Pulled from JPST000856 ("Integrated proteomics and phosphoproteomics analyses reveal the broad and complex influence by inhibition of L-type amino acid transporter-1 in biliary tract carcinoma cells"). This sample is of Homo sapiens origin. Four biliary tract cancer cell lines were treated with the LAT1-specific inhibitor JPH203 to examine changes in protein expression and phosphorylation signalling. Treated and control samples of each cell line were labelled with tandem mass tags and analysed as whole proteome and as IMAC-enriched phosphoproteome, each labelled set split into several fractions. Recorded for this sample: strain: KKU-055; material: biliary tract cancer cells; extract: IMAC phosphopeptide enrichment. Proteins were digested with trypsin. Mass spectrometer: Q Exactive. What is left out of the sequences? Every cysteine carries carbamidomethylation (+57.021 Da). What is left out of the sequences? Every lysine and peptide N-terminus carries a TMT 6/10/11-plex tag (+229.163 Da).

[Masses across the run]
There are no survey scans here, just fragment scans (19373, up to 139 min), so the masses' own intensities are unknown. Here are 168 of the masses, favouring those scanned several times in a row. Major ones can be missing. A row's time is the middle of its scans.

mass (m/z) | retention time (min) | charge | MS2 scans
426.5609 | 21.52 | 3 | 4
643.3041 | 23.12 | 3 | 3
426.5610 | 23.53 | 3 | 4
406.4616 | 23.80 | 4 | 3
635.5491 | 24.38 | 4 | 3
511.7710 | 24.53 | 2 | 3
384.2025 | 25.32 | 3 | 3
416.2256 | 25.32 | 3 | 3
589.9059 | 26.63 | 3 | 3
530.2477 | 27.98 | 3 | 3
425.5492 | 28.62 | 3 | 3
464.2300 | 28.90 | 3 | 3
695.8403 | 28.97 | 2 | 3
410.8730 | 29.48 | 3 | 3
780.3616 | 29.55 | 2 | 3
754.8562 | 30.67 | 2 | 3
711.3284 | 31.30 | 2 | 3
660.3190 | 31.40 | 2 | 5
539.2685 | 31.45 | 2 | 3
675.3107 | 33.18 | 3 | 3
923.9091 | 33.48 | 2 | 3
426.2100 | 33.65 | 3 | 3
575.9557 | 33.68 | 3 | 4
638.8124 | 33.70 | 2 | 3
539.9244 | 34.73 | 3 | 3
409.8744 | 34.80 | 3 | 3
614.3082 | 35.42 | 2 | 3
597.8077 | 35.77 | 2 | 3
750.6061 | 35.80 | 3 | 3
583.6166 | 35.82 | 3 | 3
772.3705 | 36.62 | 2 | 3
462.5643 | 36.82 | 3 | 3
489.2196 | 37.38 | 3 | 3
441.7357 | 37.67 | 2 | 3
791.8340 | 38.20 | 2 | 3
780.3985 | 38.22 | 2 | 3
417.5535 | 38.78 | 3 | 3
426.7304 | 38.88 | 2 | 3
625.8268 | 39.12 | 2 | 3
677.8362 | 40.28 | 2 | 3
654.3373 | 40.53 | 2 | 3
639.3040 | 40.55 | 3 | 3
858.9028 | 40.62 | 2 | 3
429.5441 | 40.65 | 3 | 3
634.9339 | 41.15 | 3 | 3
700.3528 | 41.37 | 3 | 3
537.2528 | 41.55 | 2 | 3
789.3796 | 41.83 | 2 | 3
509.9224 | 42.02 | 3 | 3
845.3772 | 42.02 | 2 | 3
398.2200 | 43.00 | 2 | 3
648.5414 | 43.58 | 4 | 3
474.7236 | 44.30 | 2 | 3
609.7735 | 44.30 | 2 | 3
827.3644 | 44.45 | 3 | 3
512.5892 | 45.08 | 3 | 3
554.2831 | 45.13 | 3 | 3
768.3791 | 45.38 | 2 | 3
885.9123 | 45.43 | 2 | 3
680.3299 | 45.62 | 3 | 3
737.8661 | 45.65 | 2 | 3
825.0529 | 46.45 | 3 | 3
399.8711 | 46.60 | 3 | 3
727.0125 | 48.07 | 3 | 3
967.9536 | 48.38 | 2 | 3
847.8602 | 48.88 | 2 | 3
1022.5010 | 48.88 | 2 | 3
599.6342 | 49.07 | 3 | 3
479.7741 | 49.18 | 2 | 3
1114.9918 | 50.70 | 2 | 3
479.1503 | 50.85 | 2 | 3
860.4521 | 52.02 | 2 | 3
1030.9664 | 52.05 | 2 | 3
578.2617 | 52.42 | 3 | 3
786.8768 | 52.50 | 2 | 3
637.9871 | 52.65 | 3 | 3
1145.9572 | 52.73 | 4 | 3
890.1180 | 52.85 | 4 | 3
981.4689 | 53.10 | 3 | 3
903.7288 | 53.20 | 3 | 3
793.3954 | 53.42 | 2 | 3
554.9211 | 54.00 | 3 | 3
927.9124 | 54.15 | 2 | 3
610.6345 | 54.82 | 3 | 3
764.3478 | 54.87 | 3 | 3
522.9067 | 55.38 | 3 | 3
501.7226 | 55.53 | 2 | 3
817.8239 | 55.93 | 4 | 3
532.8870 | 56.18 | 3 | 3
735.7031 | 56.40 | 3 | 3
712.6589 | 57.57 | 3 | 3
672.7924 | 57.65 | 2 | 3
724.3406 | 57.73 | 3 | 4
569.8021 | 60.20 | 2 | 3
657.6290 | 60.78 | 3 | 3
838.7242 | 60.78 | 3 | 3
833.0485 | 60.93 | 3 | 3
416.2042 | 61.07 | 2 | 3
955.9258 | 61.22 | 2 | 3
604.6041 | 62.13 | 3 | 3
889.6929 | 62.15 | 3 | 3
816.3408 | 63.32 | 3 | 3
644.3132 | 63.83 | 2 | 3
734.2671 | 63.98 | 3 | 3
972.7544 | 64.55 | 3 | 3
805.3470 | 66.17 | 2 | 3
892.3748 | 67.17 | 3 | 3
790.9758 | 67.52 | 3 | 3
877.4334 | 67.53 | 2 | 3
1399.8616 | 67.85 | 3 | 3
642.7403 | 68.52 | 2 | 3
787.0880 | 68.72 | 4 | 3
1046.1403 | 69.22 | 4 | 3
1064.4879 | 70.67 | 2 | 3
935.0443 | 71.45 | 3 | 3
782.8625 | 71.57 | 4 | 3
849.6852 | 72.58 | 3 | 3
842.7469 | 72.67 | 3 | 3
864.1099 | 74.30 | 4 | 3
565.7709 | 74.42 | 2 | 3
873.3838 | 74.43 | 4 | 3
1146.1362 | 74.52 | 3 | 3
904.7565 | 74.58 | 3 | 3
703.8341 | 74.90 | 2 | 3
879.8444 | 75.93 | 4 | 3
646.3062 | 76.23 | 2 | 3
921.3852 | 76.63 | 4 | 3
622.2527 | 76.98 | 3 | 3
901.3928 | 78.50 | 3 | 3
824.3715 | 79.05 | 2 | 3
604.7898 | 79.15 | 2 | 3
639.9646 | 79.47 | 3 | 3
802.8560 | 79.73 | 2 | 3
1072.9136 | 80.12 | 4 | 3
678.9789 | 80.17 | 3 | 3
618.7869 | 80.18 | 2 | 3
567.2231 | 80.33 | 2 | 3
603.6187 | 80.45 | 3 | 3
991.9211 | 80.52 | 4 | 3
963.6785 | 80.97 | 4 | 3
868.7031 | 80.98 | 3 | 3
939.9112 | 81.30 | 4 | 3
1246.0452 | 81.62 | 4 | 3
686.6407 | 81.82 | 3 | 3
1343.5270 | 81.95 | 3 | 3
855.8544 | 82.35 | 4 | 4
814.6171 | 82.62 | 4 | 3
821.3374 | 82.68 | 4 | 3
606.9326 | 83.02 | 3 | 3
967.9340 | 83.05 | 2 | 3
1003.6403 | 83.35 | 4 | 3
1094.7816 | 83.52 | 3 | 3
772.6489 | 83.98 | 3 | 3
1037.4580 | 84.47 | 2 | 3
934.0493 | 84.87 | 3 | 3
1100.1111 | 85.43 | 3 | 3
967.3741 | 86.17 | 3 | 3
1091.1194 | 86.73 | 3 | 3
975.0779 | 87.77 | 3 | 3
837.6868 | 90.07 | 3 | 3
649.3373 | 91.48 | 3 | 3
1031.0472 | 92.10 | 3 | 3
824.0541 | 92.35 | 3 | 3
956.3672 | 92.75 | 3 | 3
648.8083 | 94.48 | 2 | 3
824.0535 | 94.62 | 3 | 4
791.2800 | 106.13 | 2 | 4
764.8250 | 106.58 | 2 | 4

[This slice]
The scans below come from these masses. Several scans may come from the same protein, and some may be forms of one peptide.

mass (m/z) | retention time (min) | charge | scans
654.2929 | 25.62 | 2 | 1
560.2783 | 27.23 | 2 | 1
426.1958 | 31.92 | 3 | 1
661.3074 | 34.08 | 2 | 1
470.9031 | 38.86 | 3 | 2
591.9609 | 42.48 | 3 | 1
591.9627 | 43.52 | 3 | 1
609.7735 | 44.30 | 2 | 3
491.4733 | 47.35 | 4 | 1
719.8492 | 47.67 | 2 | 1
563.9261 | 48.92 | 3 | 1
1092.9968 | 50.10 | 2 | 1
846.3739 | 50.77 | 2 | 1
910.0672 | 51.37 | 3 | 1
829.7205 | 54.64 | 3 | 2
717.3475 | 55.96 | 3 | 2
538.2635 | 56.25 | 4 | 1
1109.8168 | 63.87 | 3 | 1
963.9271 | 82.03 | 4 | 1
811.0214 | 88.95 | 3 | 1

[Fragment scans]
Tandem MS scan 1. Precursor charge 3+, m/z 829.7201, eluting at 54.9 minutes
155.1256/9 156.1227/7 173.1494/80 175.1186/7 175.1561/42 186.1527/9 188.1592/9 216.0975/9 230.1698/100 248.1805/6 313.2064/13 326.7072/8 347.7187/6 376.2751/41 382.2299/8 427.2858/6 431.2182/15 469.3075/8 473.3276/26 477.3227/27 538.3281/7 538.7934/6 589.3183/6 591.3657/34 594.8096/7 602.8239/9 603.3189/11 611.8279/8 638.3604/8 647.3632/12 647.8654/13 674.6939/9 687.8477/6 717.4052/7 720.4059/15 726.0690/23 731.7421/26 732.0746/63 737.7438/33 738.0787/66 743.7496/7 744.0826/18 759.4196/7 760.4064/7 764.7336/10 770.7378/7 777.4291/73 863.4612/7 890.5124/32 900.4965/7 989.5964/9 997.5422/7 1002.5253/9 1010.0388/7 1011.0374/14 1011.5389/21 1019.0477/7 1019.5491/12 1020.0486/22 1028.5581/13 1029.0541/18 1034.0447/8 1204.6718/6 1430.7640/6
Peaks accounted for: 230.1698 = tag ion | 376.2751 = y1 | 469.3075 = b2-H3PO4 | 477.3227 = y2 | 591.3657 = y3 | 720.4059 = y4 | 759.4196 = y5-H2O | 760.4064 = y5-NH3 | 777.4291 = y5 | 890.5124 = y6 | 1204.6718 = y9 | 1430.7640 = y11
Candidate sequences:
1) T(+79.97)RS(+79.97)RS(+79.97)PESQVIGENTK: about even
2) T(+79.97)RSRS(+79.97)PES(+79.97)QVIGENTK: less likely
Localization is not certain.
From: Isoform 2 of Zinc finger Ran-binding domain-containing protein 2 (ZRANB2, O95218-2), if the peptide is right

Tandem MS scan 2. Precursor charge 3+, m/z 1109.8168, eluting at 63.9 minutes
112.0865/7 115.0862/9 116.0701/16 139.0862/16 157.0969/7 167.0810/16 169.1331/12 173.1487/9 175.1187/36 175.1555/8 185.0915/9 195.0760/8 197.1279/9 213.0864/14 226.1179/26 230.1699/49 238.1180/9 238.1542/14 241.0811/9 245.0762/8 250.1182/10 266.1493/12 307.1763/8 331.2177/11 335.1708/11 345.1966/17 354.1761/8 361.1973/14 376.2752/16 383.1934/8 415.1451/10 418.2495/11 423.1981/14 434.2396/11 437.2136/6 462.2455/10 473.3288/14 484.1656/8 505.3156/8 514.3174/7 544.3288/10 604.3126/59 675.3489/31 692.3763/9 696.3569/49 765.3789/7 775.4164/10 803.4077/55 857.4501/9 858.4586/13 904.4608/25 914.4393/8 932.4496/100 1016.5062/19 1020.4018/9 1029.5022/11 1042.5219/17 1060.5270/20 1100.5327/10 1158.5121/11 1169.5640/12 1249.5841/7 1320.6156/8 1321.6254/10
Peaks accounted for: 112.0865 = immonium R-NH3 | 157.0969 = int SP-CO | 167.0810 = int SP-H2O | 169.1331 = int PV-CO | 175.1187 = y1 | 185.0915 = int SP | 197.1279 = int PV | 226.1179 = int PQ | 230.1699 = tag ion | 331.2177 = b1 | 354.1761 = int PQQ | 361.1973 = y2 | 383.1934 = y6-H3PO4 2+ | 418.2495 = b2 | 462.2455 = y3 | 604.3126 = b4 | 675.3489 = b5 | 696.3569 = y5 | 765.3789 = y6-H3PO4 | 775.4164 = a6 | 803.4077 = b6 | 904.4608 = a7 | 914.4393 = b7-H2O | 932.4496 = b7 | 1029.5022 = b8 | 1060.5270 = y9-H3PO4 | 1100.5327 = b9 | 1158.5121 = y9 | 1169.5640 = b10-H3PO4
Candidate sequences:
1) TSADAQEPAS(+79.97)PVVSPQQS(+79.97)PPTS(+79.97)PHTWR: about even
2) TSADAQEPAS(+79.97)PVVS(+79.97)PQQSPPTS(+79.97)PHTWR: less likely
3) TSADAQEPASPVVS(+79.97)PQQS(+79.97)PPTS(+79.97)PHTWR: less likely
Localization is not certain.
From: RalBP1-associated Eps domain-containing protein 1 (REPS1, Q96D71)

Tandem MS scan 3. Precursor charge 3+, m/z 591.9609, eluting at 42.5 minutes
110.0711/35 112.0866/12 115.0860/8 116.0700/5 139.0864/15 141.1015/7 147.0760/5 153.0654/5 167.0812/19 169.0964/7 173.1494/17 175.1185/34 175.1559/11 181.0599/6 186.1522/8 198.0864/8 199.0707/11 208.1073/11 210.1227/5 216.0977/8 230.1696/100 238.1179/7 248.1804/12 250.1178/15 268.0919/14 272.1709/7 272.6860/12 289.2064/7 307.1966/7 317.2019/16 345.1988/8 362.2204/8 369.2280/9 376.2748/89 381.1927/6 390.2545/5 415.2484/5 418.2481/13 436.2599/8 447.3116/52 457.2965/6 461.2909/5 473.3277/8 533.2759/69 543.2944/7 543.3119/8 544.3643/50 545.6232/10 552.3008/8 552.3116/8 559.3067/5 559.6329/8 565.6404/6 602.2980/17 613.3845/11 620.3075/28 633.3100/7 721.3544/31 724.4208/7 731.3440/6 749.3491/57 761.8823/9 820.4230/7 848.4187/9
Peaks accounted for: 141.1015 = int PA-CO | 169.0964 = int PA | 198.0864 = int SQ-H2O | 216.0977 = int SQ | 230.1696 = tag ion | 272.6860 = y3 2+ | 289.2064 = a1 | 307.1966 = y4-H3PO4 2+ | 317.2019 = b1 | 376.2748 = y1 | 390.2545 = a2 | 418.2481 = b2 | 447.3116 = y2 | 533.2759 = b3 | 544.3643 = y3 | 602.2980 = b4-H2O | 613.3845 = y4-H3PO4 | 620.3075 = b4 | 721.3544 = a5 | 731.3440 = b5-H2O | 749.3491 = b5 | 820.4230 = a6 | 848.4187 = b6
Candidate sequences:
1) STDSEVSQS(+79.97)PAK: highly likely
2) STDSEVS(+79.97)QSPAK: less likely
Localization is not certain.
From: CCR4-NOT transcription complex subunit 3 (CNOT3, O75175)

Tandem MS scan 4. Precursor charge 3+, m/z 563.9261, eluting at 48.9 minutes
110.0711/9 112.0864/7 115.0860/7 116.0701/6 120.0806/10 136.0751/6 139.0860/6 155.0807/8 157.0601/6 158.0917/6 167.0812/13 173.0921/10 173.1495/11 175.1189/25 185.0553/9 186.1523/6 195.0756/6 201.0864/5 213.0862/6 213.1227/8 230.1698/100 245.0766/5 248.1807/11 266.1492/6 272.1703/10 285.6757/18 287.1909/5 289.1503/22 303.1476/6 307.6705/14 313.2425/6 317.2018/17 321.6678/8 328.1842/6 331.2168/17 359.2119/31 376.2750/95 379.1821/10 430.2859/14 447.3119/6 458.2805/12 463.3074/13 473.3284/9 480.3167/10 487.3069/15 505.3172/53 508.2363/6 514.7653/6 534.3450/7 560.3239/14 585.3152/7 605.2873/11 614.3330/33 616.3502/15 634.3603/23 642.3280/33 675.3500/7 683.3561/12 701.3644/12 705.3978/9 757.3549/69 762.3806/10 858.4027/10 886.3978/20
Peaks accounted for: nothing assigned
Candidate sequences: not identified

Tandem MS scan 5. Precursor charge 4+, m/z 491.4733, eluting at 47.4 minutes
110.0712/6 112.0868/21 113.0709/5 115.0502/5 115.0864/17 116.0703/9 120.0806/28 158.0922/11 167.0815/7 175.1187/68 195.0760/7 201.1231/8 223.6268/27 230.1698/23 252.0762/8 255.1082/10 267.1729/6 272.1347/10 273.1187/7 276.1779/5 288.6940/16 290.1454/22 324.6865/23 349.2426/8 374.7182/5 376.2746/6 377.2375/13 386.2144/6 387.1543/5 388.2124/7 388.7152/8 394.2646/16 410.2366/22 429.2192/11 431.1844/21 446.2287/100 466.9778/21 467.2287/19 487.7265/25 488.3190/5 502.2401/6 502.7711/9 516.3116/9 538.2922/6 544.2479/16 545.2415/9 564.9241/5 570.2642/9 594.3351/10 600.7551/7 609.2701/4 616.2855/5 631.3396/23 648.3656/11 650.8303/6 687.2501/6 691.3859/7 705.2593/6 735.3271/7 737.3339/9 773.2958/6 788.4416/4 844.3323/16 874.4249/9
Peaks accounted for: 112.0868 = immonium R-NH3 | 120.0806 = immonium F | 158.0922 = y1-NH3 | 175.1187 = y1 | 223.6268 = y3 2+ | 230.1698 = tag ion | 267.1729 = b2 2+ | 272.1347 = y2-H2O | 273.1187 = y2-NH3 | 290.1454 = y2 | 324.6865 = b3 2+ | 349.2426 = a1 | 377.2375 = b1 | 388.7152 = b4 2+ | 429.2192 = y3-NH3 | 431.1844 = y7-H3PO4 2+ | 446.2287 = b5 2+ | 466.9778 = prec-H3PO4 4+ | 467.2287 = prec-H3PO4 4+ isotope | 487.7265 = y8-H3PO4 2+ | 502.7711 = b6 2+ | 516.3116 = b2-NH3 | 538.2922 = b7 2+ | 544.2479 = y4-NH3 | 545.2415 = y9-H3PO4 2+ | 609.2701 = y10-H3PO4 2+ | 631.3396 = b3-NH3 | 648.3656 = b3 | 874.4249 = b5-NH3
Candidate sequences:
1) FRDQDLAS(+79.97)CDRDR: almost certain
From: Putative RNA-binding protein Luc7-like 2 (LUC7L2, Q9Y383)

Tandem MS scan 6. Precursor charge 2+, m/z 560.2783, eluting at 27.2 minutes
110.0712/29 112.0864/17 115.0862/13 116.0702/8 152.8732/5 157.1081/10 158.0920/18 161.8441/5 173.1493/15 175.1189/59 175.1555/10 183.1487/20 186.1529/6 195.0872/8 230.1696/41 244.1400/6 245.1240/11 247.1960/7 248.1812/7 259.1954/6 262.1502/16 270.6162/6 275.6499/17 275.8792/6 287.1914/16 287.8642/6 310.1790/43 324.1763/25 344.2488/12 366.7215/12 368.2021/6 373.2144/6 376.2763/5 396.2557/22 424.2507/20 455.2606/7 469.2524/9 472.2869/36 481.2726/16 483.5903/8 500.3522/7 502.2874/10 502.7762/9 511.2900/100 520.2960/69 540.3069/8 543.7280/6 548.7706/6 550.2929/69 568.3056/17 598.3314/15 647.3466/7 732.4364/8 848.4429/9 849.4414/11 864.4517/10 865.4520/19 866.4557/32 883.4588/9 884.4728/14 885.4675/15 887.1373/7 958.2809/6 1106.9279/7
Peaks accounted for: 110.0712 = immonium H | 112.0864 = immonium R-NH3 | 157.1081 = y1-H2O | 158.0920 = y1-NH3 | 175.1189 = y1 | 195.0872 = int HG | 230.1696 = tag ion | 244.1400 = y2-H2O | 245.1240 = y2-NH3 | 259.1954 = a1 | 262.1502 = y2 | 275.6499 = b4-H3PO4 2+ | 287.1914 = b1 | 324.1763 = b5-H3PO4 2+ | 368.2021 = y7-H3PO4 2+ | 396.2557 = a2 | 424.2507 = b2 | 455.2606 = y4-NH3 | 472.2869 = y4 | 481.2726 = b3 | 511.2900 = prec-H3PO4 2+ | 550.2929 = b4-H3PO4 | 598.3314 = y6-H3PO4 | 647.3466 = b5-H3PO4
Candidate sequences:
1) GHGS(+79.97)PISR: almost certain
From: Zinc finger protein 391 (ZNF391, Q9UJN7)

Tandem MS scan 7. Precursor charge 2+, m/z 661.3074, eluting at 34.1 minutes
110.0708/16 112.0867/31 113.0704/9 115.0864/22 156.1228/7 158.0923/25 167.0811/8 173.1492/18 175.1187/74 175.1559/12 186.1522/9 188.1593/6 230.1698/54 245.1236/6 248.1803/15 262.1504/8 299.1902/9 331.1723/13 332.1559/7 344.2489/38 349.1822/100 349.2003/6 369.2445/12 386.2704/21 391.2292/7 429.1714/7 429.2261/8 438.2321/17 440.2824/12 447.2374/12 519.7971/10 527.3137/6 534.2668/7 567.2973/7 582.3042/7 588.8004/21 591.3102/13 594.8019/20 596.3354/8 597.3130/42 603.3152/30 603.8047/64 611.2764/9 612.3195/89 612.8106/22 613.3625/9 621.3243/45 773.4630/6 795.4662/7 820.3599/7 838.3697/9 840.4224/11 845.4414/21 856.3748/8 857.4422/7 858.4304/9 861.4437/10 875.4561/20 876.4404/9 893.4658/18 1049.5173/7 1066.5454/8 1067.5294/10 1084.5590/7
Peaks accounted for: 112.0867 = immonium R-NH3 | 158.0923 = y1-NH3 | 175.1187 = y1 | 230.1698 = tag ion | 245.1236 = y2-NH3 | 262.1504 = y2 | 331.1723 = y3-H2O | 332.1559 = y3-NH3 | 349.1822 = y3 | 386.2704 = b1 | 438.2321 = b6-H3PO4 2+ | 440.2824 = b2-NH3 | 527.3137 = b3-NH3 | 611.2764 = y5 | 612.3195 = prec-H3PO4 2+ | 613.3625 = b4-H3PO4 | 838.3697 = y8-H3PO4 | 875.4561 = b6-H3PO4 | 1049.5173 = b8-H3PO4
Candidate sequences:
1) RASS(+79.97)FDSSR: highly likely
2) RAS(+79.97)SFDSSR: less likely
Localization is not certain.
From: Pecanex-like protein 1 (PCNX1, Q96RV3)

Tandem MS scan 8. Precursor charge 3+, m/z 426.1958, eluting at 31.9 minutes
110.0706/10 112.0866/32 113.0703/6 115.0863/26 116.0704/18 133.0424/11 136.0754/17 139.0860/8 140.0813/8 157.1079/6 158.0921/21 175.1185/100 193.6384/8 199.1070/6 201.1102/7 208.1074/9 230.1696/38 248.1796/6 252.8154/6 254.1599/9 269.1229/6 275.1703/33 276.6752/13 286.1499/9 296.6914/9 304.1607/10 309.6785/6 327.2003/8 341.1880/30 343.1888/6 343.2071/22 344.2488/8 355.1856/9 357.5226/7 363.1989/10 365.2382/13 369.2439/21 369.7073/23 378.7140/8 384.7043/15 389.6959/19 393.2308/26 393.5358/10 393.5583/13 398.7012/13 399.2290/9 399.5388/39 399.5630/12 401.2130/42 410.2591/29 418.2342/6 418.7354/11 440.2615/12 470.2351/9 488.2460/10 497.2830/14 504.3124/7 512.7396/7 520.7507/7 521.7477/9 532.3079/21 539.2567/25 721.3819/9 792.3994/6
Peaks accounted for: 112.0866 = immonium R-NH3 | 133.0424 = immonium C(cam) | 136.0754 = immonium Y | 157.1079 = y1-H2O | 158.0921 = y1-NH3 | 175.1185 = y1 | 201.1102 = y3 2+ | 230.1696 = tag ion | 275.1703 = b2 2+ | 286.1499 = y2-H2O | 304.1607 = y2 | 355.1856 = b3 2+ | 365.2382 = a1 | 389.6959 = b4-H3PO4 2+ | 393.2308 = b1 | 393.5358 = prec-H3PO4 3+ | 401.2130 = y3 | 470.2351 = y4-H3PO4 | 532.3079 = b2-NH3
Candidate sequences:
1) YRCS(+79.97)PER: almost certain
From: Pleckstrin homology domain-containing family G member 3 (PLEKHG3, A1L390)

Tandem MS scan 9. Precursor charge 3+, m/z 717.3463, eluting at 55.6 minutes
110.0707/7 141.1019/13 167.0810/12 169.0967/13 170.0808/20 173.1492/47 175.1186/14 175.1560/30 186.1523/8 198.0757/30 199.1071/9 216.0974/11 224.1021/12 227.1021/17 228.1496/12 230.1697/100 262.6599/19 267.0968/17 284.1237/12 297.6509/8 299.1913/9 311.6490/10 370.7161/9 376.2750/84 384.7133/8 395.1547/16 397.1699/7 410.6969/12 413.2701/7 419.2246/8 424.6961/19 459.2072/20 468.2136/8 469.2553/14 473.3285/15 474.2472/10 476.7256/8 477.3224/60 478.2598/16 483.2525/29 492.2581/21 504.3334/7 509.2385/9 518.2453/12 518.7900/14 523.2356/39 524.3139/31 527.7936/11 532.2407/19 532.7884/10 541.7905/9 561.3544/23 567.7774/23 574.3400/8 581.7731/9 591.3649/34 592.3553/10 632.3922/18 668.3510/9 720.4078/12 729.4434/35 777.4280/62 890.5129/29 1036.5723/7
Peaks accounted for: 228.1496 = b2-H3PO4 2+ | 230.1697 = tag ion | 311.6490 = b3-H3PO4 2+ | 376.2750 = y1 | 397.1699 = b1 | 424.6961 = b5-H3PO4 2+ | 468.2136 = b6-H3PO4 2+ | 477.3224 = y2 | 532.2407 = b7-H3PO4 2+ | 574.3400 = y3-NH3 | 581.7731 = b8-H3PO4 2+ | 591.3649 = y3 | 720.4078 = y4 | 777.4280 = y5 | 890.5129 = y6
Candidate sequences:
1) S(+79.97)RS(+79.97)PESQVIGENTK: highly likely
From: Isoform 2 of Zinc finger Ran-binding domain-containing protein 2 (ZRANB2, O95218-2)

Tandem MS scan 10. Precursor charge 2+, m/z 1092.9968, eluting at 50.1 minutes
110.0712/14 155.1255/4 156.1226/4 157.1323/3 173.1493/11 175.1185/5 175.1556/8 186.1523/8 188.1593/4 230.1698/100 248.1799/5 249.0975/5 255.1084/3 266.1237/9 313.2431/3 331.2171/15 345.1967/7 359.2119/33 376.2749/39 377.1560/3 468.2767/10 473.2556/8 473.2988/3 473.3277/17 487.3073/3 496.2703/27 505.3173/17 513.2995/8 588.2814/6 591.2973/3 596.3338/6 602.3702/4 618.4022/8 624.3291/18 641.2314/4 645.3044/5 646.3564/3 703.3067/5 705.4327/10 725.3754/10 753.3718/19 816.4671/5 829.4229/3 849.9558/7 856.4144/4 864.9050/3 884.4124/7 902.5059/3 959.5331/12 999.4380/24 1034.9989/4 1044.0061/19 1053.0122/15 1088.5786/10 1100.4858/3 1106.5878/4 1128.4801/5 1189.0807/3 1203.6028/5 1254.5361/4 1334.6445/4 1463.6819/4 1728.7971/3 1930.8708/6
Peaks accounted for: 110.0712 = immonium H | 230.1698 = tag ion | 266.1237 = int HQ | 331.2171 = a1 | 359.2119 = b1 | 376.2749 = y1 | 468.2767 = a2 | 487.3073 = y2-H2O | 496.2703 = b2 | 505.3173 = y2 | 596.3338 = a3 | 618.4022 = y3 | 624.3291 = b3 | 705.4327 = y4 | 725.3754 = a4 | 753.3718 = b4 | 816.4671 = y5-NH3 | 856.4144 = a5 | 864.9050 = y13-H3PO4 2+ | 884.4124 = b5 | 902.5059 = y6-H3PO4 | 959.5331 = y7-H3PO4 | 999.4380 = b6 | 1044.0061 = prec-H3PO4 2+ | 1088.5786 = y8-H3PO4 | 1100.4858 = a7 | 1128.4801 = b7 | 1203.6028 = y9-H3PO4 | 1334.6445 = y10-H3PO4 | 1463.6819 = y11-H3PO4 | 1728.7971 = y13-H3PO4
Candidate sequences:
1) EHQEMDEGS(+79.97)QSLEK: almost certain
From: Protein ELYS (AHCTF1, Q8WYP5)

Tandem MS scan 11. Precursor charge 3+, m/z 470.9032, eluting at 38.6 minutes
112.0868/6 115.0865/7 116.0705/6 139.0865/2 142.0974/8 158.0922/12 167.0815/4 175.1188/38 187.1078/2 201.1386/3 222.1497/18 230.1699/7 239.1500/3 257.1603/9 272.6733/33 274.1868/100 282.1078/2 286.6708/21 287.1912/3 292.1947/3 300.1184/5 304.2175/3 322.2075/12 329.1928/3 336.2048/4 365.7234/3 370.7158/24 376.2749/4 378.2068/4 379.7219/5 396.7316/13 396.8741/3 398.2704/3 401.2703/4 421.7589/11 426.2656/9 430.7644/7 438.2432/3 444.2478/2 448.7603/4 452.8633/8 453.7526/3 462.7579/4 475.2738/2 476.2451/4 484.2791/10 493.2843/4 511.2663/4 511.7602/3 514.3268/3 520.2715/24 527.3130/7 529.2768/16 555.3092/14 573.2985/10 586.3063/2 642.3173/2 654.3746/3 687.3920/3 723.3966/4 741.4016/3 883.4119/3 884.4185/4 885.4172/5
Peaks accounted for: 112.0868 = immonium R-NH3 | 158.0922 = y1-NH3 | 175.1188 = y1 | 222.1497 = b2 2+ | 230.1699 = tag ion | 257.1603 = y2-NH3 | 274.1868 = y2 | 282.1078 = int PSD-H2O | 286.6708 = b3 2+ | 287.1912 = b1 | 300.1184 = int PSD | 336.2048 = b4 2+ | 370.7158 = b5-H3PO4 2+ | 426.2656 = b2-NH3 | 438.2432 = prec-H3PO4 3+ | 462.7579 = b7-H3PO4 2+ | 476.2451 = y4 | 520.2715 = b8-H3PO4 2+ | 555.3092 = b3-NH3 | 573.2985 = y5 | 642.3173 = y6-H3PO4 | 654.3746 = b4-NH3
Candidate sequences:
1) GREVS(+79.97)PSDVR: almost certain
From: Protein ELYS (AHCTF1, Q8WYP5)

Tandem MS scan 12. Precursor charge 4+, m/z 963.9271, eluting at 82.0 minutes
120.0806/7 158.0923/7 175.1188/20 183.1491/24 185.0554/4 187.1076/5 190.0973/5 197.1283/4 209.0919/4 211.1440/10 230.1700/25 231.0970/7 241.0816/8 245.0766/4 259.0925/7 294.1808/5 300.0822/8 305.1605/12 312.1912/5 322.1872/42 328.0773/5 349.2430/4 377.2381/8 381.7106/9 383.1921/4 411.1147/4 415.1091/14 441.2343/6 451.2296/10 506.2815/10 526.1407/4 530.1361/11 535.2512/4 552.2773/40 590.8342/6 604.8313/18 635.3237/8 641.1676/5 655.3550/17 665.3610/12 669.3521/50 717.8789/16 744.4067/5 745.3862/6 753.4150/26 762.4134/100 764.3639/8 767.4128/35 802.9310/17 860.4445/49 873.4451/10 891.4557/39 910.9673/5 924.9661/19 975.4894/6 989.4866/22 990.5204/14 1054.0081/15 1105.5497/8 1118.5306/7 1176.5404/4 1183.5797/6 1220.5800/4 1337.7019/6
Peaks accounted for: 120.0806 = immonium F | 158.0923 = y1-NH3 | 175.1188 = y1 | 183.1491 = int PI-CO | 197.1283 = int PV | 211.1440 = int PI | 230.1700 = tag ion | 231.0970 = int TE | 241.0816 = int EE-H2O | 245.0766 = int DE | 259.0925 = int EE | 294.1808 = int PIT-H2O | 305.1605 = y2-NH3 | 312.1912 = int PIT | 322.1872 = y2 | 349.2430 = a1 | 377.2381 = b1 | 381.7106 = y6 2+ | 383.1921 = int PVAD | 441.2343 = int EPIT | 451.2296 = y3 | 506.2815 = b2 | 535.2512 = y4-NH3 | 552.2773 = y4 | 604.8313 = b6 2+ | 635.3237 = b3 | 665.3610 = y5 | 669.3521 = b7 2+ | 717.8789 = b8 2+ | 744.4067 = y6-H2O | 745.3862 = y6-NH3 | 762.4134 = y6 | 764.3639 = b4 | 767.4128 = b9 2+ | 802.9310 = b10 2+ | 860.4445 = b11 2+ | 873.4451 = y7-H2O | 891.4557 = y7 | 924.9661 = b12 2+ | 989.4866 = b13 2+ | 990.5204 = y8 | 1054.0081 = b14 2+ | 1105.5497 = y9 | 1118.5306 = b15 2+ | 1220.5800 = y10 | 1337.7019 = b7
Candidate sequences:
1) FEEESKEPVADEEEEDS(+79.97)DDDVEPITEFR: almost certain
From: Methylosome subunit pICln (CLNS1A, P54105)

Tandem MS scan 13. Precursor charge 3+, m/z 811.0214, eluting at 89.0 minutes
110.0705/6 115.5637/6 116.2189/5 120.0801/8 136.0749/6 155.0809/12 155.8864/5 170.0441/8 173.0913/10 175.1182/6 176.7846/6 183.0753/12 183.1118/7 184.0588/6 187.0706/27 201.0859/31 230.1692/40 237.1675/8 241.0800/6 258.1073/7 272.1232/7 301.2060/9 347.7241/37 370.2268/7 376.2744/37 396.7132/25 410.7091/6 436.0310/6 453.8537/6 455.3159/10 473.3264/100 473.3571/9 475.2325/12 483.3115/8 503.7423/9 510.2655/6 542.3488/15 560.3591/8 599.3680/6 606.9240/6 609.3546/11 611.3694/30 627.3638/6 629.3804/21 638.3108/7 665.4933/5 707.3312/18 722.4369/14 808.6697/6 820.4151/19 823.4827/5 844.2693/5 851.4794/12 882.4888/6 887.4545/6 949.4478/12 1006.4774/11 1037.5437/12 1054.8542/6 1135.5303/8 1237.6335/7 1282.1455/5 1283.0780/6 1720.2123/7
Peaks accounted for: 136.0749 = immonium Y | 230.1692 = tag ion | 376.2744 = y1 | 410.7091 = y5 2+ | 475.2325 = y6 2+ | 503.7423 = y7 2+ | 820.4151 = y5 | 949.4478 = y6 | 1006.4774 = y7
Candidate sequences:
1) EEEEEYEEEGEEEGEK: highly likely
From: Chromodomain-helicase-DNA-binding protein 3 (CHD3, Q12873)

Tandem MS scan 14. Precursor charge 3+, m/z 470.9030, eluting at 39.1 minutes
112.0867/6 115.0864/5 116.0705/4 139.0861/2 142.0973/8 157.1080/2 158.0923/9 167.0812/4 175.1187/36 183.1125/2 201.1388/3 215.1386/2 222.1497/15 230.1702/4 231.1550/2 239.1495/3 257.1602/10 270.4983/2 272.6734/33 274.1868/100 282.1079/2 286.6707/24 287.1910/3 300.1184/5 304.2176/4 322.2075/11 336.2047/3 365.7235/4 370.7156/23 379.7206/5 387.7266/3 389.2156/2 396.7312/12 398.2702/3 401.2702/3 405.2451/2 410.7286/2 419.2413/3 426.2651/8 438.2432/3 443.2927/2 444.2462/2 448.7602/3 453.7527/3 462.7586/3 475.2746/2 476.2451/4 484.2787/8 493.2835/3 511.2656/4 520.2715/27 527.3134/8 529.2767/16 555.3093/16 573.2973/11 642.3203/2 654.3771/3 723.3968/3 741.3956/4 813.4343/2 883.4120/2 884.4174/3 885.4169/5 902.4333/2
The same precursor as scan 11. The peaks in common include scan 11's b1, b2 2+, b3 2+, b4 2+, y1, y2, y4 and y5.
Peaks accounted for: 112.0867 = immonium R-NH3 | 157.1080 = y1-H2O | 158.0923 = y1-NH3 | 175.1187 = y1 | 222.1497 = b2 2+ | 230.1702 = tag ion | 257.1602 = y2-NH3 | 274.1868 = y2 | 282.1079 = int PSD-H2O | 286.6707 = b3 2+ | 287.1910 = b1 | 300.1184 = int PSD | 336.2047 = b4 2+ | 370.7156 = b5-H3PO4 2+ | 389.2156 = y3 | 419.2413 = b6-H3PO4 2+ | 426.2651 = b2-NH3 | 438.2432 = prec-H3PO4 3+ | 443.2927 = b2 | 462.7586 = b7-H3PO4 2+ | 476.2451 = y4 | 520.2715 = b8-H3PO4 2+ | 555.3093 = b3-NH3 | 573.2973 = y5 | 642.3203 = y6-H3PO4 | 654.3771 = b4-NH3
Candidate sequences:
1) GREVS(+79.97)PSDVR: almost certain
From: Protein ELYS (AHCTF1, Q8WYP5)

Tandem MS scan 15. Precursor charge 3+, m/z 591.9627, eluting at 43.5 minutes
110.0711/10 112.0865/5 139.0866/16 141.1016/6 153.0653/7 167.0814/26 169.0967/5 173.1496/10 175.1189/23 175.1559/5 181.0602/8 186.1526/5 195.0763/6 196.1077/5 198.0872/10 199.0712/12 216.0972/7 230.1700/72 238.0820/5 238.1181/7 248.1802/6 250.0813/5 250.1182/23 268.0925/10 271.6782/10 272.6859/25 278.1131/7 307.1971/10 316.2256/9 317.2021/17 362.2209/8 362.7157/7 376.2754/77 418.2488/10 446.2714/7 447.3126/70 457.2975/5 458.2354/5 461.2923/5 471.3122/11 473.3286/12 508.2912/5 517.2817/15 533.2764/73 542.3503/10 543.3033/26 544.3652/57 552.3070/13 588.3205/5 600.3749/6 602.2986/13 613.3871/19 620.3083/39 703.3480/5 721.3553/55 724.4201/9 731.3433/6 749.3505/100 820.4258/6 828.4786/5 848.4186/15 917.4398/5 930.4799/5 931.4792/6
The same precursor as scan 3. Shared peaks include scan 3's b3, b4, b5, b6, y1, y2, y3 and y3 2+.
Peaks accounted for: 141.1016 = int PA-CO | 169.0967 = int PA | 198.0872 = int SQ-H2O | 216.0972 = int SQ | 230.1700 = tag ion | 272.6859 = y3 2+ | 307.1971 = y4-H3PO4 2+ | 317.2021 = b1 | 376.2754 = y1 | 418.2488 = b2 | 447.3126 = y2 | 533.2764 = b3 | 544.3652 = y3 | 602.2986 = b4-H2O | 613.3871 = y4-H3PO4 | 620.3083 = b4 | 721.3553 = a5 | 731.3433 = b5-H2O | 749.3505 = b5 | 820.4258 = a6 | 828.4786 = y6-H3PO4 | 848.4186 = b6 | 917.4398 = b7-H2O
Candidate sequences:
1) STDSEVSQS(+79.97)PAK: almost certain
From: CCR4-NOT transcription complex subunit 3 (CNOT3, O75175)

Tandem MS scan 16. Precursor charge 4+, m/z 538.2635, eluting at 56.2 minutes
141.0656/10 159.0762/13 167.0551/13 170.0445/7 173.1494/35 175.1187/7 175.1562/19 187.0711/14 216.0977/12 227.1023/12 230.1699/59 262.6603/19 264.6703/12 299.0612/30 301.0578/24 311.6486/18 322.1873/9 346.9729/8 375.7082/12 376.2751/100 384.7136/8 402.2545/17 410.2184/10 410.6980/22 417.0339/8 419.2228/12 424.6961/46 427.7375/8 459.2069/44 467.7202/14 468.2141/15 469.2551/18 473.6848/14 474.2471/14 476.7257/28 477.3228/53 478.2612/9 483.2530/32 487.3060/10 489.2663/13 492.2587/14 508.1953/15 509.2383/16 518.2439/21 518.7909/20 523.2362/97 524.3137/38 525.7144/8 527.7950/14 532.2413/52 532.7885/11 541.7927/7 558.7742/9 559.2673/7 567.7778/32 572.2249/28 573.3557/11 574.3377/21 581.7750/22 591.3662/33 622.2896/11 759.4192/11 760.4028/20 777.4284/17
Same neutral mass as scan 9, in a different charge state. Shared peaks include that scan's y1, y2, y3 and y5.
Peaks accounted for: 230.1699 = tag ion | 311.6486 = b3-H3PO4 2+ | 376.2751 = y1 | 424.6961 = b5-H3PO4 2+ | 468.2141 = b6-H3PO4 2+ | 473.6848 = b5 2+ | 477.3228 = y2 | 508.1953 = b6-H2O 2+ | 532.2413 = b7-H3PO4 2+ | 572.2249 = b7-H2O 2+ | 573.3557 = y3-H2O | 574.3377 = y3-NH3 | 581.7750 = b8-H3PO4 2+ | 591.3662 = y3 | 622.2896 = b3-H3PO4 | 759.4192 = y5-H2O | 760.4028 = y5-NH3 | 777.4284 = y5
Candidate sequences:
1) S(+79.97)RS(+79.97)PESQVIGENTK: almost certain
From: Isoform 2 of Zinc finger Ran-binding domain-containing protein 2 (ZRANB2, O95218-2)

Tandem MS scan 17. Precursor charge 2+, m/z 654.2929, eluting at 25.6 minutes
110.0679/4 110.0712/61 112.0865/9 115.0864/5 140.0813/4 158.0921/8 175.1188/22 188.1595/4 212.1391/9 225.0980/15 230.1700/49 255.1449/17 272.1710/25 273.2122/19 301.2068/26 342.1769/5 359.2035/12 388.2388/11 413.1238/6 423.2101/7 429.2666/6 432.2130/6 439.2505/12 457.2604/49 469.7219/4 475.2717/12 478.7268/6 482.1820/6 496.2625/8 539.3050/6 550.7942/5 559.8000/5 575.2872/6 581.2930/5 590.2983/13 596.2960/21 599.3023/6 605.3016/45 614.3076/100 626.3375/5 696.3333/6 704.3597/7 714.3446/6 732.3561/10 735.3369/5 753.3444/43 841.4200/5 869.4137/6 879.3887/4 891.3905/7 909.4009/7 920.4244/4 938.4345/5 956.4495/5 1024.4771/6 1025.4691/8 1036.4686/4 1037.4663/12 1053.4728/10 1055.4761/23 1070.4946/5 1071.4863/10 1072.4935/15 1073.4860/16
Peaks accounted for: 110.0712 = immonium H | 112.0865 = immonium R-NH3 | 158.0921 = y1-NH3 | 175.1188 = y1 | 225.0980 = int HS | 230.1700 = tag ion | 255.1449 = y2-NH3 | 272.1710 = y2 | 273.2122 = a1 | 301.2068 = b1 | 342.1769 = y3-NH3 | 359.2035 = y3 | 388.2388 = b2 | 457.2604 = b3-H3PO4 | 469.7219 = b7-H3PO4 2+ | 482.1820 = int PCHS | 496.2625 = y4 | 605.3016 = prec-H3PO4 2+ | 714.3446 = b5-H3PO4 | 735.3369 = y6-H2O | 753.3444 = y6 | 909.4009 = y8-H3PO4 | 938.4345 = b7-H3PO4
Candidate sequences:
1) ASS(+79.97)PCHSPR: almost certain
From: Kinesin-like protein KIF18B (KIF18B, Q86Y91)

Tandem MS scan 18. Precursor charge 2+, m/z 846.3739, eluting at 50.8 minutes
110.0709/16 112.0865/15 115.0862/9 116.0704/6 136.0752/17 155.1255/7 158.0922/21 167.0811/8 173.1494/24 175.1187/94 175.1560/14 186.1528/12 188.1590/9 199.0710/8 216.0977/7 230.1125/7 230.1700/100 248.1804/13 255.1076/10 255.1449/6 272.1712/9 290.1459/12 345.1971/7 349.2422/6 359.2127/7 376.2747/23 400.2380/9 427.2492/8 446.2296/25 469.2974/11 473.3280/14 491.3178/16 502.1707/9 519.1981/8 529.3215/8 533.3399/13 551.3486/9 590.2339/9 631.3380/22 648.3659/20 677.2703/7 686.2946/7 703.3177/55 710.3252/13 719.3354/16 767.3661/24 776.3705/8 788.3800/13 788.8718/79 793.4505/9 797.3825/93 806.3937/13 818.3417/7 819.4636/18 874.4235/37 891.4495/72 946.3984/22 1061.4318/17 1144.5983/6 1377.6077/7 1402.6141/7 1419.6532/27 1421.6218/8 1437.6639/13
Relative to scan 5, this peptide measures about 271.13 Da lighter. Shared peaks include scan 5's b3, b5 2+, y1 and y2.
Peaks accounted for: 112.0865 = immonium R-NH3 | 158.0922 = y1-NH3 | 175.1187 = y1 | 230.1700 = tag ion | 290.1459 = y2 | 349.2422 = a1 | 446.2296 = b5 2+ | 519.1981 = y4-H3PO4 | 533.3399 = b2 | 590.2339 = y5-H3PO4 | 631.3380 = b3-NH3 | 648.3659 = b3 | 703.3177 = y6-H3PO4 | 710.3252 = b10-H3PO4 2+ | 797.3825 = prec-H3PO4 2+ | 818.3417 = y7-H3PO4 | 874.4235 = b5-NH3 | 891.4495 = b5 | 946.3984 = y8-H3PO4 | 1061.4318 = y9-H3PO4 | 1144.5983 = b8-H3PO4 | 1402.6141 = b9 | 1419.6532 = b10-H3PO4
Candidate sequences:
1) FRDQDLAS(+79.97)CDR: almost certain
From: Putative RNA-binding protein Luc7-like 2 (LUC7L2, Q9Y383)

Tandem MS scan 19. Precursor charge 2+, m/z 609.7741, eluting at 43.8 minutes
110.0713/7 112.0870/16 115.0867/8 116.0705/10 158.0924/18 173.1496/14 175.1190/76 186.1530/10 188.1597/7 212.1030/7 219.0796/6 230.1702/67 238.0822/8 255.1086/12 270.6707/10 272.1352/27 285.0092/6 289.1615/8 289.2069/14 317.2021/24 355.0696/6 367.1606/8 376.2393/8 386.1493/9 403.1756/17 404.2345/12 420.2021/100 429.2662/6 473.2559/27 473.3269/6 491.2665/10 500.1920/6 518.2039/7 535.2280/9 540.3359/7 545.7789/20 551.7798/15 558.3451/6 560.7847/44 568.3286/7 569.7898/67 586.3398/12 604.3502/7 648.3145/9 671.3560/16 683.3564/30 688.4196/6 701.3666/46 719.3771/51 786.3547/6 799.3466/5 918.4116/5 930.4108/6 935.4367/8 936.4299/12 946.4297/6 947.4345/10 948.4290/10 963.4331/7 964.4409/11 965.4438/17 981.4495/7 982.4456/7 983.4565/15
Peaks accounted for: 112.0870 = immonium R-NH3 | 158.0924 = y1-NH3 | 175.1190 = y1 | 230.1702 = tag ion | 272.1352 = y2-NH3 | 289.1615 = y2 | 289.2069 = a1 | 317.2021 = b1 | 376.2393 = a2 | 403.1756 = y3-NH3 | 404.2345 = b2 | 420.2021 = y3 | 473.2559 = b3-H3PO4 | 518.2039 = y4-NH3 | 535.2280 = y4 | 560.7847 = prec-H3PO4 2+ | 586.3398 = b4-H3PO4 | 648.3145 = y5 | 701.3666 = b5-H3PO4 | 799.3466 = b5
Candidate sequences:
1) SSS(+79.97)LDMNR: highly likely
From: RalBP1-associated Eps domain-containing protein 1 (REPS1, Q96D71)

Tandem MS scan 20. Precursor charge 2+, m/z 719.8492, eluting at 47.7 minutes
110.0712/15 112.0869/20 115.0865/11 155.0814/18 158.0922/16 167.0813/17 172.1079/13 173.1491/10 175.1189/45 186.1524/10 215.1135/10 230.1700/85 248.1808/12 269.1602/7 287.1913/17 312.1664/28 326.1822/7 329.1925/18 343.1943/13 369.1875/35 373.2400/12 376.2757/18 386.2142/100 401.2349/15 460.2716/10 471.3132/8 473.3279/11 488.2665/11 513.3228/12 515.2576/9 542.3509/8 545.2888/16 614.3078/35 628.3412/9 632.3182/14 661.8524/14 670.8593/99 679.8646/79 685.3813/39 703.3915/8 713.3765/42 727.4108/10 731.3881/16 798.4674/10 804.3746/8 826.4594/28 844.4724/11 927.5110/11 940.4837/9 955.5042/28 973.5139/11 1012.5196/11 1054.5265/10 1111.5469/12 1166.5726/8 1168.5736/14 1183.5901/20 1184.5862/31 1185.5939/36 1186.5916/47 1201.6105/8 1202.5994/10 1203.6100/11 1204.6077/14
Peaks accounted for: 112.0869 = immonium R-NH3 | 155.0814 = int GP | 158.0922 = y1-NH3 | 175.1189 = y1 | 215.1135 = y2-NH3 | 230.1700 = tag ion | 287.1913 = b1 | 312.1664 = y3-NH3 | 329.1925 = y3 | 369.1875 = y4-NH3 | 373.2400 = a2 | 386.2142 = y4 | 401.2349 = b2 | 460.2716 = a3 | 488.2665 = b3 | 515.2576 = y5 | 545.2888 = b4 | 614.3078 = b5-H3PO4 | 628.3412 = y6 | 670.8593 = prec-H3PO4 2+ | 713.3765 = b6-H3PO4 | 727.4108 = y7 | 826.4594 = b7-H3PO4 | 940.4837 = y10-H3PO4 | 955.5042 = b8-H3PO4 | 1012.5196 = b9-H3PO4 | 1054.5265 = y11-H3PO4
Candidate sequences:
1) GNSGS(+79.97)VLEGPGR: almost certain
From: Homeodomain-interacting protein kinase 1 (HIPK1, Q86Z02)

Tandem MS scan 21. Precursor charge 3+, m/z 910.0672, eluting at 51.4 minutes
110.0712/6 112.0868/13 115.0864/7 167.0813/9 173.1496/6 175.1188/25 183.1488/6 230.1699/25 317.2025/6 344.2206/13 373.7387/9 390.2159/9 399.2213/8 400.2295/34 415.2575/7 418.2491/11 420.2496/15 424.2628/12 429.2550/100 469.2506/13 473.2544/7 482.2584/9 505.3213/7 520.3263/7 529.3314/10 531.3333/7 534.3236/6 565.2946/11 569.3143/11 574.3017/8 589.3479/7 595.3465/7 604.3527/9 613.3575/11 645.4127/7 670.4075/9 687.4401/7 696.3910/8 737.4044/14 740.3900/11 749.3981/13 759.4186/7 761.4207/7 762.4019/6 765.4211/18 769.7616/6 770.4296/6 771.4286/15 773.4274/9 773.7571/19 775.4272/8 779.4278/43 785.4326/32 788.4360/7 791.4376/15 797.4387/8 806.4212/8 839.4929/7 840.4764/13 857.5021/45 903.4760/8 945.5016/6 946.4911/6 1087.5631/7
Peaks accounted for: 112.0868 = immonium R-NH3 | 175.1188 = y1 | 230.1699 = tag ion | 317.2025 = b1 | 344.2206 = b4 2+ | 390.2159 = y7-H3PO4 2+ | 400.2295 = y3 | 418.2491 = b2 | 429.2550 = b6-H3PO4 2+ | 469.2506 = y4-H3PO4 | 531.3333 = b3 | 534.3236 = b8-H3PO4 2+ | 574.3017 = b8-H2O 2+ | 613.3575 = b10-H3PO4 2+ | 670.4075 = b4-NH3 | 687.4401 = b4 | 779.4278 = y7-H3PO4 | 857.5021 = b6-H3PO4
Candidate sequences:
1) STLRST(+79.97)PLASPS(+79.97)PS(+79.97)PGRS(+79.97)PQR: about even
2) STLRST(+79.97)PLAS(+79.97)PS(+79.97)PSPGRS(+79.97)PQR: less likely
3) STLRST(+79.97)PLAS(+79.97)PSPS(+79.97)PGRS(+79.97)PQR: less likely
4) STLRST(+79.97)PLAS(+79.97)PS(+79.97)PS(+79.97)PGRSPQR: less likely
Localization is not certain.
From: Protein ELYS (AHCTF1, Q8WYP5)

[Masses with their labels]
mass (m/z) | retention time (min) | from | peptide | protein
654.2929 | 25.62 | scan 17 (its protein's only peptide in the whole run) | ASS(+79.97)PCHSPR | KIF18B (rests on one peptide)
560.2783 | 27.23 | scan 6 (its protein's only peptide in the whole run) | GHGS(+79.97)PISR | ZNF391 (rests on one peptide)
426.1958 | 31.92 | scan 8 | YRCS(+79.97)PER | PLEKHG3
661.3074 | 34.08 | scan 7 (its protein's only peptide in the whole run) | RASS(+79.97)FDSSR (site uncertain) | PCNX1 (rests on one peptide)
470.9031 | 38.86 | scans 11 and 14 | GREVS(+79.97)PSDVR | AHCTF1
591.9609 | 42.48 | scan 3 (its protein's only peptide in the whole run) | STDSEVSQS(+79.97)PAK (site uncertain) | CNOT3 (rests on one peptide)
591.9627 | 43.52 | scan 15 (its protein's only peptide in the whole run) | STDSEVSQS(+79.97)PAK | CNOT3 (rests on one peptide)
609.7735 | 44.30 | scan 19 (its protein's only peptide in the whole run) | SSS(+79.97)LDMNR | REPS1 (rests on one peptide)
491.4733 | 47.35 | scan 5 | FRDQDLAS(+79.97)CDRDR | LUC7L2
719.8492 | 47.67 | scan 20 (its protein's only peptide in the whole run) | GNSGS(+79.97)VLEGPGR | HIPK1 (rests on one peptide)
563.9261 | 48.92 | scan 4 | not assigned | -
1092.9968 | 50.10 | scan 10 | EHQEMDEGS(+79.97)QSLEK | AHCTF1
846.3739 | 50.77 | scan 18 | FRDQDLAS(+79.97)CDR | LUC7L2
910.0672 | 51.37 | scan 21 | STLRST(+79.97)PLASPS(+79.97)PS(+79.97)PGRS(+79.97)PQR (site uncertain) | AHCTF1
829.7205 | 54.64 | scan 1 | T(+79.97)RS(+79.97)RS(+79.97)PESQVIGENTK (uncertain) | ZRANB2, if the peptide is right
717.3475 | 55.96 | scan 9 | S(+79.97)RS(+79.97)PESQVIGENTK | ZRANB2
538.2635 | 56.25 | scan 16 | S(+79.97)RS(+79.97)PESQVIGENTK | ZRANB2
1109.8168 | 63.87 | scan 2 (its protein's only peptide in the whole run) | TSADAQEPAS(+79.97)PVVSPQQS(+79.97)PPTS(+79.97)PHTWR (site uncertain) | REPS1 (rests on one peptide)
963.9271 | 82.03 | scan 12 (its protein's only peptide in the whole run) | FEEESKEPVADEEEEDS(+79.97)DDDVEPITEFR | CLNS1A (rests on one peptide)
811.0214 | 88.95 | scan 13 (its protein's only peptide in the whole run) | EEEEEYEEEGEEEGEK | CHD3 (rests on one peptide)

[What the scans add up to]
- Scans 2 and 19: 2 peptides of RalBP1-associated Eps domain-containing protein 1 (REPS1, Q96D71). These scans cover residues 153-179 and 560-567 of its 796 residues.
- Scans 5 and 18: 2 peptides of Putative RNA-binding protein Luc7-like 2 (LUC7L2, Q9Y383). These scans cover residues 340-352 of its 392 residues.
- Scans 10, 11, 14 and 21: 3 peptides of Protein ELYS (AHCTF1, Q8WYP5). These scans cover residues 1205-1225, 1287-1300 and 1940-1949 of its 2266 residues.